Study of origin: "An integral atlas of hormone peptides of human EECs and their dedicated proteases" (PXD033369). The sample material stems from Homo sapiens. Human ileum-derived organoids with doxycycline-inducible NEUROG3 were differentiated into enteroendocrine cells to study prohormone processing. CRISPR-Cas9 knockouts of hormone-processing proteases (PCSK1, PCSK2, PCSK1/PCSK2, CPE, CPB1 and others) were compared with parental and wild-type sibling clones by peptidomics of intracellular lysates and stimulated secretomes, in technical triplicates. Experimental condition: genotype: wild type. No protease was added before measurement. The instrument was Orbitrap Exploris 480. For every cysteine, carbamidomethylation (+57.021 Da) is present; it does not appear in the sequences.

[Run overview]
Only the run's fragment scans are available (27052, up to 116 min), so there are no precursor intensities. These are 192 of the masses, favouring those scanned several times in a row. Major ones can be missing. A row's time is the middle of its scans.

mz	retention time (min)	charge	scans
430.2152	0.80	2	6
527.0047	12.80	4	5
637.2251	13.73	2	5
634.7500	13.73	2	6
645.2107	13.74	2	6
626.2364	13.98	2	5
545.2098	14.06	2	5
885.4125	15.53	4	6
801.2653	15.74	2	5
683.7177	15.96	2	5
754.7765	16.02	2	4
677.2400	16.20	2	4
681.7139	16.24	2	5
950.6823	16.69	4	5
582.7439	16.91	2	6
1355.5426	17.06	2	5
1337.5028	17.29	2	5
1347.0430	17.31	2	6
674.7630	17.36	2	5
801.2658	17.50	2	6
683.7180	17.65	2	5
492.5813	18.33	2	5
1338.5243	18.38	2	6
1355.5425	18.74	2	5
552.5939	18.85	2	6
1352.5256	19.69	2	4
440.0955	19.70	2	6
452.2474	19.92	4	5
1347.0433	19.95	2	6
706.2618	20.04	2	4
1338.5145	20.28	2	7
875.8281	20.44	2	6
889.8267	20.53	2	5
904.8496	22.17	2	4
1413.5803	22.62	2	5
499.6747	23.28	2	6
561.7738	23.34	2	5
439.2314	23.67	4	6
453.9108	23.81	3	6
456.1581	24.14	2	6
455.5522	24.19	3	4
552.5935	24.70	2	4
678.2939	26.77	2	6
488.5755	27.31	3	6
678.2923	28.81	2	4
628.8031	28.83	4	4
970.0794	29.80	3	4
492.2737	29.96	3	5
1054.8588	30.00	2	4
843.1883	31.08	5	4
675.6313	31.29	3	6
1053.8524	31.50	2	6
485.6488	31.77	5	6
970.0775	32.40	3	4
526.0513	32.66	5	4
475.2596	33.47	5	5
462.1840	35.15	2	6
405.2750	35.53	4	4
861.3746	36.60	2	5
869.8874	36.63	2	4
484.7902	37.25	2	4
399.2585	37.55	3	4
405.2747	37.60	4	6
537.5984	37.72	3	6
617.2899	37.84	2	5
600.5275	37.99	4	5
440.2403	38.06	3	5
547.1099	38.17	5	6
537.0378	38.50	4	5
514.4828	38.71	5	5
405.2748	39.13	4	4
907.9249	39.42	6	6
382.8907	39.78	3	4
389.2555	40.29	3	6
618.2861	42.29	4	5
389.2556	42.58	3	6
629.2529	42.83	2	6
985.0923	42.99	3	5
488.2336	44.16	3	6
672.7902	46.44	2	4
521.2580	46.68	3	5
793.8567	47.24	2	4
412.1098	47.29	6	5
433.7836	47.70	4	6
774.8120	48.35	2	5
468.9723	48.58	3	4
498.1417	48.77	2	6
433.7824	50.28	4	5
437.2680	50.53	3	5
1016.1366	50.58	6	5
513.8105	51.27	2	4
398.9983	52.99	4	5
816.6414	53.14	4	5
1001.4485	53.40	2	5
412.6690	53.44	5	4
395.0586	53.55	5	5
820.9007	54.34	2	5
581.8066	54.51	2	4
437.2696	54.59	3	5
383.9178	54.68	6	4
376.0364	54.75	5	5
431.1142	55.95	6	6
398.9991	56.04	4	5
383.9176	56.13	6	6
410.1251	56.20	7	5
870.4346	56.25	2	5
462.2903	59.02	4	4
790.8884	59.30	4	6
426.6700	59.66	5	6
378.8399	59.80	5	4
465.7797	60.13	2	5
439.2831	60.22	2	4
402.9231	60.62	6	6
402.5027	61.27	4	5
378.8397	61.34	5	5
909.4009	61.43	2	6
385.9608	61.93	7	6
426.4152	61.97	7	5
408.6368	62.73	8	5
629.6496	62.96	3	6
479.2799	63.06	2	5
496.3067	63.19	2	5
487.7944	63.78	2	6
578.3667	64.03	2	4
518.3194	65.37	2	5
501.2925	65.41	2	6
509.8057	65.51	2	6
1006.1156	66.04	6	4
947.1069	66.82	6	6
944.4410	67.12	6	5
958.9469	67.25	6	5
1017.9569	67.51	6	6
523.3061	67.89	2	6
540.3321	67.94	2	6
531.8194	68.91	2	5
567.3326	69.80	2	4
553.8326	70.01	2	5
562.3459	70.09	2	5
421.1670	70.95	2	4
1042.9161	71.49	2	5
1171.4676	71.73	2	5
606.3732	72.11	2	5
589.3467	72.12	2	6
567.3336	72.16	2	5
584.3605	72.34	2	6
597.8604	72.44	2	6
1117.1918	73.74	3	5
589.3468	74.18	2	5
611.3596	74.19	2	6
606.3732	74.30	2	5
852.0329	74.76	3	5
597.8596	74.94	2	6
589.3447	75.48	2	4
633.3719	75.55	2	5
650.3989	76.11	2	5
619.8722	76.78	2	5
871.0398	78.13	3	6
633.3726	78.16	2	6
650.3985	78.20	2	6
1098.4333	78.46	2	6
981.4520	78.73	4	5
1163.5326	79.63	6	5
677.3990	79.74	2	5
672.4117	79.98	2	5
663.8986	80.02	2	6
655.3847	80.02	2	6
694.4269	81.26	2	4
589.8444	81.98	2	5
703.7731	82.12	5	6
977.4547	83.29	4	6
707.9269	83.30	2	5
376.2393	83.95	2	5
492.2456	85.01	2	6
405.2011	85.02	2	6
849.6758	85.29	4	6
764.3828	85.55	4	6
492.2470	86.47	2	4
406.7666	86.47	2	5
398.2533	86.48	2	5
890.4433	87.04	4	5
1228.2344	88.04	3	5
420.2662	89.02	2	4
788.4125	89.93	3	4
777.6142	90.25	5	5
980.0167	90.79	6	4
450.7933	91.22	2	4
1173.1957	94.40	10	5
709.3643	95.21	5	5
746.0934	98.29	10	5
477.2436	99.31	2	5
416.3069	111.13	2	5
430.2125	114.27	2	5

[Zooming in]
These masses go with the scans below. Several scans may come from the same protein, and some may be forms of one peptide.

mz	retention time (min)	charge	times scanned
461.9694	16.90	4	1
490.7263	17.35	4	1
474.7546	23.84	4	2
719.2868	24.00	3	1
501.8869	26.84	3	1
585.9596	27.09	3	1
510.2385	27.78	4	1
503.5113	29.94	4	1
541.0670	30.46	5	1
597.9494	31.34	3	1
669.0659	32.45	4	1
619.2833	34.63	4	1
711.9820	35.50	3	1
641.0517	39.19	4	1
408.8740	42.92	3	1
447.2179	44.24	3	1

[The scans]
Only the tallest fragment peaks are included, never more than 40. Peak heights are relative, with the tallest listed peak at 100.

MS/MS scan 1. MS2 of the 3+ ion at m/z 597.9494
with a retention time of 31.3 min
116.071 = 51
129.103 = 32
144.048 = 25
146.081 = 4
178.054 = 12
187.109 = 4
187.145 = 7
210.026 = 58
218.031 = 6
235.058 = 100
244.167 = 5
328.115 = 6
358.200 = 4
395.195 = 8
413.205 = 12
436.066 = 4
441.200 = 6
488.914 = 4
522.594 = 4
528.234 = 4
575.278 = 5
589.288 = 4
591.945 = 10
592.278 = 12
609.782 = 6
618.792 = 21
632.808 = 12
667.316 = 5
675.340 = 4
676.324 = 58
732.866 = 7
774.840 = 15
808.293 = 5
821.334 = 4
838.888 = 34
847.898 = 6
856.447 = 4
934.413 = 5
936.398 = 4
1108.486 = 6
Annotation: 116.07 is y1 +P, 244.17 is y2 +K, 808.29 is y6, 936.40 is y7 +K, 589.29 is y9^2 +KL, 632.81 is y10^2 +S, 676.32 is y11^2 +S, 732.87 is y12^2 +I, 488.91 is y12^3, 522.59 is y13^3 +T, 328.12 is b3 +(pyro)-QDT, 441.20 is b4 +I, 528.23 is b5 +S, 856.45 is b8 +SKL, 774.84 is b13^2, 838.89 is b14^2 +K, 667.32 is y11-18^2, 413.21 is a4, 591.95 is parent-18^3, 592.28 is parent-17^3
Peptide call: (pyro)-QDTISSKLKECCDKP 99%
From: Albumin (ALB, P02769, Bos taurus), a common contaminant

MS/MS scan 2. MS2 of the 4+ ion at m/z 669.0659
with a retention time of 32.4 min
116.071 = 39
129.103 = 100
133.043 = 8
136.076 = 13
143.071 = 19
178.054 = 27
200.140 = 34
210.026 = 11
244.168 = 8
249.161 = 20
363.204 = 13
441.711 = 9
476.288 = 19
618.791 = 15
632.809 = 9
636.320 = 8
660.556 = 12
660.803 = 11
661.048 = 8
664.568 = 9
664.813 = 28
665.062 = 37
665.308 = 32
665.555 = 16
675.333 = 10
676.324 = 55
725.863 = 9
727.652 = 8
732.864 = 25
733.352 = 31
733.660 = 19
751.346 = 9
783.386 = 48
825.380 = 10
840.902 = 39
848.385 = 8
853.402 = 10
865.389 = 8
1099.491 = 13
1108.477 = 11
Compared with scan 1, this peptide measures about 881.41 Da heavier. Shared peaks include that scan's y1, y2, y10^2, y11^2 and y12^2.
Annotation: 116.07 is y1 +P, 244.17 is y2 +K, 632.81 is y10^2, 676.32 is y11^2 +S, 732.86 is y12^2 +I, 783.39 is y13^2 +T, 840.90 is y14^2 +D, 1099.49 is y18^2, 825.38 is y20^3 +YI, 200.14 is b2 +AK, 363.20 is b3 +Y, 476.29 is b4 +I, 636.32 is b5 +C, 751.35 is b6 +D, 865.39 is b7 +N, 1108.48 is b9 +QD, 853.40 is b21^3, 664.57 is parent-18^4, 664.81 is parent-17^4, 133.04 is immonium C(cam), 136.08 is immonium Y, 665.06 is parent-17^4 13C, 665.31 is parent-17^4 13C2, 665.56 is parent-17^4 13C3
Peptide call: AKYICDNQDTISSKLKECCDKP 99%
From: Albumin (ALB, P02769, Bos taurus), a common contaminant

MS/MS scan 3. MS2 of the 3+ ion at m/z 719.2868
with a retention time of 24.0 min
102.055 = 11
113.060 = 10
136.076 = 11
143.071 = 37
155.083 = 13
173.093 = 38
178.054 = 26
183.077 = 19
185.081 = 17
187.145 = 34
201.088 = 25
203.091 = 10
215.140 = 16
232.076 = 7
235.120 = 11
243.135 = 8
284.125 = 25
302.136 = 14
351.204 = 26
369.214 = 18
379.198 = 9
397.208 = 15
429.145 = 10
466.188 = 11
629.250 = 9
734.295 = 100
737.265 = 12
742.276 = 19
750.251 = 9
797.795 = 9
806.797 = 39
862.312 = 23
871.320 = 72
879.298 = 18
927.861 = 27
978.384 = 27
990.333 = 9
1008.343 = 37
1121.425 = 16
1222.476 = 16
Annotation: 429.15 is y3 +CYS, 734.30 is y6 +PHA, 742.28 is y12^2, 806.80 is y13^2 +E, 871.32 is y14^2 +E, 927.86 is y15^2 +L, 978.38 is y16^2 +T, 201.09 is b2 +EA, 302.14 is b3 +T, 797.80 is y13-18^2, 862.31 is y14-18^2, 183.08 is b2-18, 284.13 is b3-18, 397.21 is b4-18, 102.06 is a1, 173.09 is a2, 187.15 is int TL-28, 215.14 is int TL, 232.08 is int CA, 235.12 is int PH, 243.14 is int LE, 466.19 is int PHAC, 629.25 is int PHACY, 136.08 is immonium Y
Peptide call: EATLEECCAKDDPHACYS 90%
From: Albumin (ALB, P02769, Bos taurus), a common contaminant

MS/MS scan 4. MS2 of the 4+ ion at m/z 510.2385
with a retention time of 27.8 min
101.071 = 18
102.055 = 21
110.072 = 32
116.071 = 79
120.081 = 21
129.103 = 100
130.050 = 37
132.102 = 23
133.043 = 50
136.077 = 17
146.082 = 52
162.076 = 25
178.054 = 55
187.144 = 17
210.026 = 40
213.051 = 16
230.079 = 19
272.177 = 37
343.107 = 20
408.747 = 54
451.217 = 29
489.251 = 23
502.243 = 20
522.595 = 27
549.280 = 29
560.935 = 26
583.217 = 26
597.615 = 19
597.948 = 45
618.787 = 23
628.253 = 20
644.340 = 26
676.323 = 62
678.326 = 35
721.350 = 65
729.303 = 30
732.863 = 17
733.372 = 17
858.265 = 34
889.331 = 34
Compared with scan 2, this peptide measures about 635.31 Da lighter. Recurring here: that scan's y1, y11^2 and y12^2. Shifted by that mass: that scan's b7 to 230.08 (b2 here).
Annotation: 116.07 is y1 +P, 676.32 is y11^2, 451.22 is y11^3, 732.86 is y12^2 +I, 522.60 is y13^3 +T, 560.94 is y14^3 +D, 230.08 is b2 +DN, 213.05 is b2-17, 101.07 is immonium Q, 102.06 is immonium E, 133.04 is immonium C(cam)
Peptide call: DNQDTISSKLKECCDKP 90%
From: Albumin (ALB, P02769, Bos taurus), a common contaminant

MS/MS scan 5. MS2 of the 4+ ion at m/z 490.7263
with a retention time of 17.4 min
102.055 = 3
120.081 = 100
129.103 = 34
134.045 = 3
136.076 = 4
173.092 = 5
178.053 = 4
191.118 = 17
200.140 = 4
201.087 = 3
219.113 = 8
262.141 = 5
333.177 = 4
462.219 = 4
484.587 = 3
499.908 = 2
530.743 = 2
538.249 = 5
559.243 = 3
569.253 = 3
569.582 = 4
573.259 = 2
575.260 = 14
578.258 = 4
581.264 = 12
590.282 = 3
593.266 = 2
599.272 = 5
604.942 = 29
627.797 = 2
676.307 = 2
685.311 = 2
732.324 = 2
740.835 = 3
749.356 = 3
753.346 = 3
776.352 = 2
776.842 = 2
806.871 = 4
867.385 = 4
Annotation: 134.05 is y1 +D, 262.14 is y2 +K, 333.18 is y3 +A, 462.22 is y4 +E, 590.28 is y5 +Q, 753.35 is y6 +Y, 867.39 is y7 +N, 578.26 is y9^2 +CK, 627.80 is y10^2 +V, 685.31 is y11^2 +D, 749.36 is y12^2 +K, 499.91 is y12^3, 806.87 is y13^2 +D, 538.25 is y13^3, 581.26 is y14^3 +E, 604.94 is y15^3 +A, 219.11 is b2 +FA, 569.25 is y9-18^2, 676.31 is y11-18^2, 740.84 is b12-18^2, 191.12 is a2, 173.09 is int AE-28, 200.14 is int AK, 201.09 is int AE, 102.06 is immonium E, 120.08 is immonium F, 136.08 is immonium Y
Peptide call: FAEDKDVCKNYQEAKD 99%
From: Albumin (ALB, P02769, Bos taurus), a common contaminant

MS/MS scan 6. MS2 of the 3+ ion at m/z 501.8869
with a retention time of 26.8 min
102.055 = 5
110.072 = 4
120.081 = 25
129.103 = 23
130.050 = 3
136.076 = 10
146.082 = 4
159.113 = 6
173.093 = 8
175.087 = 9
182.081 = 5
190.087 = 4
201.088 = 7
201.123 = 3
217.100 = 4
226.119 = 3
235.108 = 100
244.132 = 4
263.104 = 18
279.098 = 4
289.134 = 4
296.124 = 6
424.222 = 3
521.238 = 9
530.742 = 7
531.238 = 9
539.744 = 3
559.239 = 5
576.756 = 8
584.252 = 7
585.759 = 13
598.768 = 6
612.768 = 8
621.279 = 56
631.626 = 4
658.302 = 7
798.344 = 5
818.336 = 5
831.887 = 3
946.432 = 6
Annotation: 182.08 is y1 +Y, 296.12 is y2 +N, 424.22 is y3 +K, 584.25 is y4 +C, 798.34 is y6 +DV, 521.24 is y8^2 +DK, 585.76 is y9^2 +E, 621.28 is y10^2 +A, 263.10 is b2 +DF, 279.10 is y2-17, 576.76 is y9-18^2, 612.77 is y10-17^2, 235.11 is a2, 173.09 is int AE-28, 201.09 is int AE, 244.13 is int DK, 289.13 is int CK, 102.06 is immonium E, 120.08 is immonium F, 136.08 is immonium Y
Peptide call: DFAEDKDVCKNY 99%
From: Albumin (ALB, P02769, Bos taurus), a common contaminant

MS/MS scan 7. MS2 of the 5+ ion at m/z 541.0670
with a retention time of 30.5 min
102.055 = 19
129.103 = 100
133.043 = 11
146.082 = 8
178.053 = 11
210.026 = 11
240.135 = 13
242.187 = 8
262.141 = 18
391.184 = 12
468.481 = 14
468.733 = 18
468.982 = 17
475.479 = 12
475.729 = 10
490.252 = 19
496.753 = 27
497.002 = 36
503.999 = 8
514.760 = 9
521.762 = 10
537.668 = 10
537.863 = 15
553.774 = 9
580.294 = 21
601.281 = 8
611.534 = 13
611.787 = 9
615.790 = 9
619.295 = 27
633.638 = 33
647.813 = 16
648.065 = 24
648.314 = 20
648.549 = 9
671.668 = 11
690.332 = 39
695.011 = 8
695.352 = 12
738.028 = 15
Annotation: 262.14 is y2 +KD, 391.18 is y3 +E, 490.25 is y4 +V, 619.30 is y5 +E, 690.33 is y6 +A, 242.19 is b2 +LK, 580.29 is b14^3, 633.64 is b15^3 +C, 695.01 is b17^3 +IA, 738.03 is b18^3 +E, 601.28 is y5-18, 102.06 is immonium E, 133.04 is immonium C(cam)
Peptide call: LKECCDKPLLEKSHCIAEVEKD 90%
From: Albumin (ALB, P02769, Bos taurus), a common contaminant

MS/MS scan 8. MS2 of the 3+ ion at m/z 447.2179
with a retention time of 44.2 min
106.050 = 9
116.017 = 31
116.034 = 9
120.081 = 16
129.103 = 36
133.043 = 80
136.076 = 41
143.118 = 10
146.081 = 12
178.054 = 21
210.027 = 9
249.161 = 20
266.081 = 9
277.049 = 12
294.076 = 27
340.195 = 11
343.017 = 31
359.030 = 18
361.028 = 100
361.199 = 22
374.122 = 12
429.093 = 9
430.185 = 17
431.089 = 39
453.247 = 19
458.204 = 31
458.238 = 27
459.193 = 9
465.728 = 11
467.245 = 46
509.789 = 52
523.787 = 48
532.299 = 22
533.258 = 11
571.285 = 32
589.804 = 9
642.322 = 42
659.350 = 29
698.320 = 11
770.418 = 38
Annotation: 294.08 is y2 +CD, 698.32 is y5 +KYI, 458.20 is b4, 571.29 is b5 +L, 642.32 is b6 +A, 770.42 is b7 +K, 467.25 is b8^2 +Y, 523.79 is b9^2 +I, 116.03 is y1-18, 458.24 is b8-18^2, 133.04 is immonium C(cam), 136.08 is immonium Y
Peptide call: DRADLAKYICD 99%
From: Albumin (ALB, P02769, Bos taurus), a common contaminant

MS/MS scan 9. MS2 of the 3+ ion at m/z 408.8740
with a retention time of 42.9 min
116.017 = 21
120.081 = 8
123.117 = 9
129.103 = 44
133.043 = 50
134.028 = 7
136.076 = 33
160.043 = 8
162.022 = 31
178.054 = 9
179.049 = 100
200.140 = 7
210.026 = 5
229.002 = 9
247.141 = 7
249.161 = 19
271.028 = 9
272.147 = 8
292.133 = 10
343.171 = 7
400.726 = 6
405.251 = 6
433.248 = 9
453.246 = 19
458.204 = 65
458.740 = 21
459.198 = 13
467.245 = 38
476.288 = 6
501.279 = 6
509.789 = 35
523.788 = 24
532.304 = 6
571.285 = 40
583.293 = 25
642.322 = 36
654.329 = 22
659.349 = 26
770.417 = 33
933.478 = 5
Compared with scan 8, this peptide measures about 115.03 Da lighter. The peaks in common include scan 8's b4, b5, b6, b7, b8^2 and b9^2. Moved by the same mass: scan 8's y2 to 179.05 (y1 here), y5 to 583.29 (y4 here).
Annotation: 179.05 is y1 +C, 292.13 is y2 +I, 583.29 is y4 +KY, 654.33 is y5 +A, 343.17 is b3 +DRA, 458.20 is b4 +D, 571.29 is b5 +L, 642.32 is b6 +A, 770.42 is b7 +K, 933.48 is b8 +Y, 467.25 is b8^2, 523.79 is b9^2 +I, 200.14 is int AK, 405.25 is int KYI, 476.29 is int LAKY, 133.04 is immonium C(cam), 136.08 is immonium Y
Peptide call: DRADLAKYIC 99%
From: Albumin (ALB, P02769, Bos taurus), a common contaminant

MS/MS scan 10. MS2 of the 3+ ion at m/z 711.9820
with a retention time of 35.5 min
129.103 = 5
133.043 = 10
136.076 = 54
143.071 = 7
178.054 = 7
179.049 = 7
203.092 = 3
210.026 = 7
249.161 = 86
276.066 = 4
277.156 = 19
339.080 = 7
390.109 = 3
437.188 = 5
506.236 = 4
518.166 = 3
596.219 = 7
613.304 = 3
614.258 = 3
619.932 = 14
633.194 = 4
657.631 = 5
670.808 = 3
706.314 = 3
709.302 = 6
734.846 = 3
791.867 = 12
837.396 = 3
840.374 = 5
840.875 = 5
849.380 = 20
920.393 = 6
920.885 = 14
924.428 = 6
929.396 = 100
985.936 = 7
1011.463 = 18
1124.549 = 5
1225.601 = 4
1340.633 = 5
Annotation: 179.05 is y1 +C, 339.08 is y2 +C, 596.22 is y4 +KE, 709.30 is y5 +L, 837.40 is y6 +K, 924.43 is y7 +S, 1011.46 is y8 +S, 506.24 is y8^2, 1124.55 is y9 +I, 1225.60 is y10 +T, 613.30 is y10^2, 1340.63 is y11 +D, 670.81 is y11^2, 734.85 is y12^2 +Q, 791.87 is y13^2 +N, 849.38 is y14^2 +D, 929.40 is y15^2 +C, 619.93 is y15^3, 985.94 is y16^2 +I, 657.63 is y16^3, 277.16 is b2 +YI, 437.19 is b3 +C, 840.37 is y14-18^2, 840.88 is y14-17^2, 920.39 is y15-18^2, 920.89 is y15-17^2, 249.16 is a2, 706.31 is parent-17^3, 276.07 is int CD, 390.11 is int CDN, 518.17 is int CDNQ, 133.04 is immonium C(cam), 136.08 is immonium Y
Peptide call: YICDNQDTISSKLKECC 99%
From: Albumin (ALB, P02769, Bos taurus), a common contaminant

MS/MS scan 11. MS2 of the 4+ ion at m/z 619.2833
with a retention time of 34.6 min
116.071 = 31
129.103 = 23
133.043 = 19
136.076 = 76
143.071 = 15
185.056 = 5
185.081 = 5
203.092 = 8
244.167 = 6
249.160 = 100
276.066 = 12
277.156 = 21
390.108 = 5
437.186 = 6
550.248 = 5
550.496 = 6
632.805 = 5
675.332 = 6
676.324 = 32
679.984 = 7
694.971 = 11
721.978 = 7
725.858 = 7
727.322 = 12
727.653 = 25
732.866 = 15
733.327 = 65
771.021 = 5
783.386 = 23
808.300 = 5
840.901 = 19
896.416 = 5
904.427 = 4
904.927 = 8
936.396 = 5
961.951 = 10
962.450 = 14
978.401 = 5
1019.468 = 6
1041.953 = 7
Against scan 2, this peptide measures about 199.13 Da lighter. Shared peaks include that scan's y1, y2, y10^2, y11^2, y12^2, y13^2 and y14^2. Shifted by that mass: that scan's b4 to 277.16 (b2 here), b5 to 437.19 (b3 here).
Annotation: 116.07 is y1 +P, 244.17 is y2 +K, 808.30 is y6, 936.40 is y7 +K, 632.81 is y10^2 +SKL, 676.32 is y11^2 +S, 732.87 is y12^2 +I, 783.39 is y13^2 +T, 840.90 is y14^2 +D, 904.93 is y15^2 +Q, 961.95 is y16^2 +N, 1019.47 is y17^2 +D, 679.98 is y17^3, 733.33 is y18^3 +C, 550.25 is y18^4, 771.02 is y19^3 +I, 277.16 is b2 +YI, 437.19 is b3 +C, 896.42 is y15-17^2, 249.16 is a2, 276.07 is int CD, 390.11 is int CDN, 133.04 is immonium C(cam), 136.08 is immonium Y, 550.50 is y18^4 13C, 962.45 is y16^2 13C
Peptide call: YICDNQDTISSKLKECCDKP 99%
From: Albumin (ALB, P02769, Bos taurus), a common contaminant

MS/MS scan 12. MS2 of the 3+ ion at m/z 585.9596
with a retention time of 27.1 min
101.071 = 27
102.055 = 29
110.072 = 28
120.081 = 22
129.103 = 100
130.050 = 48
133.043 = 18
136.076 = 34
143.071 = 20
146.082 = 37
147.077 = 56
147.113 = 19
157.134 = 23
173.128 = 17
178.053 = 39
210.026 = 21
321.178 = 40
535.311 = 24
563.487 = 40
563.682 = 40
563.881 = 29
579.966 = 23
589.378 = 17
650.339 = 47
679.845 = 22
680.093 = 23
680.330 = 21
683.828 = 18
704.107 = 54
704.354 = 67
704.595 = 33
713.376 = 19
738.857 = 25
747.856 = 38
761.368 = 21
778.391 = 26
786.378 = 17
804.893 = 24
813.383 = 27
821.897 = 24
Annotation: 147.11 is y1 +K, 321.18 is y3 +SS, 535.31 is y5 +TI, 650.34 is y6 +D, 778.39 is y7 +Q, 786.38 is y13^2, 821.90 is y14^2 +A, 589.38 is b5, 129.10 is y1-18, 761.37 is y7-17, 813.38 is y14-17^2, 157.13 is a2, 579.97 is parent-18^3, 101.07 is immonium Q, 133.04 is immonium C(cam), 136.08 is immonium Y
Peptide call: LAKYICDNQDTISSK 99%
From: Albumin (ALB, P02769, Bos taurus), a common contaminant

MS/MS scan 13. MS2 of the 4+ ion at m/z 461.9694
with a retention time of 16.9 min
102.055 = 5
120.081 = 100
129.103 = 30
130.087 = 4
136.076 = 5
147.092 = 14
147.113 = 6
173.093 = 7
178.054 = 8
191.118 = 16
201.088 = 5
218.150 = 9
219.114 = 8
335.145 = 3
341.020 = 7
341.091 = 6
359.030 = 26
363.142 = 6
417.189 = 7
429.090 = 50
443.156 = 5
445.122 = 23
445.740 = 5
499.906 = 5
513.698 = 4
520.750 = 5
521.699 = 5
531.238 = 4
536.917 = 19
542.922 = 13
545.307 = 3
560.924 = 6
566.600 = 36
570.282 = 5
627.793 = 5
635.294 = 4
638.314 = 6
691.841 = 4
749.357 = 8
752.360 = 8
Relative to scan 5, this peptide measures about 115.03 Da lighter. Recurring here: that scan's b2. Shifted by that mass, divided by the ion's charge: that scan's y2 to 147.11 (y1 here), y3 to 218.15 (y2 here), y6 to 638.31 (y5 here), y7 to 752.36 (y6 here), y9^2 to 520.75 (y8^2 here).
Annotation: 147.11 is y1 +K, 218.15 is y2 +A, 638.31 is y5 +YQE, 752.36 is y6 +N, 520.75 is y8^2 +CK, 570.28 is y9^2 +V, 627.79 is y10^2 +D, 691.84 is y11^2 +K, 749.36 is y12^2 +D, 499.91 is y12^3, 542.92 is y13^3 +E, 566.60 is y14^3 +A, 219.11 is b2 +FA, 129.10 is y1-18, 130.09 is y1-17, 191.12 is a2, 173.09 is int AE-28, 201.09 is int AE, 102.06 is immonium E, 120.08 is immonium F, 136.08 is immonium Y
Peptide call: FAEDKDVCKNYQEAK 99%
From: Albumin (ALB, P02769, Bos taurus), a common contaminant

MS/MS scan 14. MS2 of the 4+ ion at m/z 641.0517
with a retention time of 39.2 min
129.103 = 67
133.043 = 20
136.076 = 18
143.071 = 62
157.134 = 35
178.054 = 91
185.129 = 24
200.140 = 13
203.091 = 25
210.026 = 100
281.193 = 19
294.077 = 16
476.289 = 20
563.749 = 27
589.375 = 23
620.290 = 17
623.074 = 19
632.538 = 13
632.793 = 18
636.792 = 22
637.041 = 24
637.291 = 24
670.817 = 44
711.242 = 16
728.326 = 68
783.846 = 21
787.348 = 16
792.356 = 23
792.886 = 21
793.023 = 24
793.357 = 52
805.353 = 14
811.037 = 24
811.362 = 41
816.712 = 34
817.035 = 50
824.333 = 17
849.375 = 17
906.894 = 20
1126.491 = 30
Annotation: 294.08 is y2 +CD, 711.24 is y5 +KEC, 824.33 is y6 +L, 1126.49 is y9 +SSK, 563.75 is y9^2, 620.29 is y10^2 +I, 670.82 is y11^2 +T, 728.33 is y12^2 +D, 792.36 is y13^2 +Q, 849.38 is y14^2 +N, 906.89 is y15^2 +D, 793.02 is y19^3, 816.71 is y20^3 +A, 185.13 is b2 +LA, 476.29 is b4 +KY, 589.38 is b5 +I, 783.85 is y13-17^2, 157.13 is a2, 636.79 is parent-17^4, 200.14 is int AK, 133.04 is immonium C(cam), 136.08 is immonium Y, 637.04 is parent-17^4 13C, 637.29 is parent-17^4 13C2, 793.36 is y19^3 13C
Peptide call: LAKYICDNQDTISSKLKECCD 99%
From: Albumin (ALB, P02769, Bos taurus), a common contaminant

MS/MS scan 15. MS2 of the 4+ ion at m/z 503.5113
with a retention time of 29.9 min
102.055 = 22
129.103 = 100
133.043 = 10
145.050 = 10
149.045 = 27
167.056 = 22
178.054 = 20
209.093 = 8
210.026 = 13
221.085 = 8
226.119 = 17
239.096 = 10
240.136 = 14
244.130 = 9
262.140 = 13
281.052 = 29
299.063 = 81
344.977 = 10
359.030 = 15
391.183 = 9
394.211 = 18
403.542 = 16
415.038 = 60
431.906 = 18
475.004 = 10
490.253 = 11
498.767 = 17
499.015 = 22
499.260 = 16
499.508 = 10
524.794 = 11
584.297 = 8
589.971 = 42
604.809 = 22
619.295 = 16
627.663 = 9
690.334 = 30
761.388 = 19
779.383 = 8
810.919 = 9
Compared with scan 7, this peptide measures about 690.28 Da lighter. The peaks in common include that scan's y2, y3, y4, y5 and y6. Shifted by that mass, divided by the ion's charge: that scan's b15^3 to 403.54 (b10^3 here).
Annotation: 262.14 is y2 +KD, 391.18 is y3 +E, 490.25 is y4 +V, 619.30 is y5 +E, 690.33 is y6 +A, 779.38 is y13^2, 589.97 is y15^3 +PL, 244.13 is b2 +DK, 524.79 is b9^2, 604.81 is b10^2 +C, 403.54 is b10^3, 761.39 is b13^2 +IAE, 810.92 is b14^2 +V, 226.12 is b2-18, 102.06 is immonium E, 133.04 is immonium C(cam)
Peptide call: DKPLLEKSHCIAEVEKD 98%
From: Albumin (ALB, P02769, Bos taurus), a common contaminant

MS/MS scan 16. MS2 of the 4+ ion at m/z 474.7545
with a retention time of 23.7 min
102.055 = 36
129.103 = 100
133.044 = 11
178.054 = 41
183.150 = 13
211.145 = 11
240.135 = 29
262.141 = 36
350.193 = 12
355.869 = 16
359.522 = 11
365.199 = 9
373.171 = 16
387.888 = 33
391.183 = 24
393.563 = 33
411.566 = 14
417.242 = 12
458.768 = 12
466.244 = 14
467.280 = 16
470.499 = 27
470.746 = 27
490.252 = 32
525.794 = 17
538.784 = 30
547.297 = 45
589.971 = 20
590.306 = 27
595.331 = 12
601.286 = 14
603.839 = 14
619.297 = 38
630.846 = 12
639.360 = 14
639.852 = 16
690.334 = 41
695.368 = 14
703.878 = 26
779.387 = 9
Relative to scan 15, the neutral mass is about 115.03 Da lighter. Shared peaks include scan 15's y2, y3, y4, y5, y6, y13^2 and y15^3. Shifted by that mass, divided by the ion's charge: that scan's b9^2 to 467.28 (b8^2 here), b10^2 to 547.30 (b9^2 here), b10^3 to 365.20 (b9^3 here), b13^2 to 703.88 (b12^2 here).
Annotation: 262.14 is y2 +KD, 391.18 is y3 +E, 490.25 is y4 +V, 619.30 is y5 +E, 690.33 is y6 +A, 779.39 is y13^2, 589.97 is y15^3 +PL, 467.28 is b8^2, 547.30 is b9^2 +C, 365.20 is b9^3, 603.84 is b10^2 +I, 639.36 is b11^2 +A, 703.88 is b12^2 +E, 373.17 is y3-18, 601.29 is y5-18, 458.77 is b8-17^2, 538.78 is b9-17^2, 595.33 is b10-17^2, 630.85 is b11-17^2, 695.37 is b12-17^2, 470.50 is parent-17^4, 183.15 is int PL-28, 211.15 is int PL, 102.06 is immonium E, 133.04 is immonium C(cam), 470.75 is parent-17^4 13C, 590.31 is y15^3 13C
Peptide call: KPLLEKSHCIAEVEKD 99%
From: Albumin (ALB, P02769, Bos taurus), a common contaminant

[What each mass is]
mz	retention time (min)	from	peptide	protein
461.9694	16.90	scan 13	FAEDKDVCKNYQEAK	ALB of Bos taurus, a contaminant
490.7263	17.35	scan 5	FAEDKDVCKNYQEAKD	ALB of Bos taurus, a contaminant
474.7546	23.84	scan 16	KPLLEKSHCIAEVEKD	ALB of Bos taurus, a contaminant
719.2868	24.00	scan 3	EATLEECCAKDDPHACYS	ALB of Bos taurus, a contaminant
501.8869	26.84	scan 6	DFAEDKDVCKNY	ALB of Bos taurus, a contaminant
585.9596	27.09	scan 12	LAKYICDNQDTISSK	ALB of Bos taurus, a contaminant
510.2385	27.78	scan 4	DNQDTISSKLKECCDKP	ALB of Bos taurus, a contaminant
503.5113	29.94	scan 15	DKPLLEKSHCIAEVEKD	ALB of Bos taurus, a contaminant
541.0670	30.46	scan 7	LKECCDKPLLEKSHCIAEVEKD	ALB of Bos taurus, a contaminant
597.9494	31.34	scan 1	(pyro)-QDTISSKLKECCDKP	ALB of Bos taurus, a contaminant
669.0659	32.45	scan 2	AKYICDNQDTISSKLKECCDKP	ALB of Bos taurus, a contaminant
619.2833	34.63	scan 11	YICDNQDTISSKLKECCDKP	ALB of Bos taurus, a contaminant
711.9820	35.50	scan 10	YICDNQDTISSKLKECC	ALB of Bos taurus, a contaminant
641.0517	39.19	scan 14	LAKYICDNQDTISSKLKECCD	ALB of Bos taurus, a contaminant
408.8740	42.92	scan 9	DRADLAKYIC	ALB of Bos taurus, a contaminant
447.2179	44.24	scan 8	DRADLAKYICD	ALB of Bos taurus, a contaminant

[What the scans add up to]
- Scans 1, 2, 3, 4, 5, 6, 7, 8, 9, 10, 11, 12, 13, 14, 15 and 16: 16 peptides of Albumin (ALB, P02769, Bos taurus), a common contaminant. These scans cover residues 279-319, 331-347 and 377-394 of its 607 residues.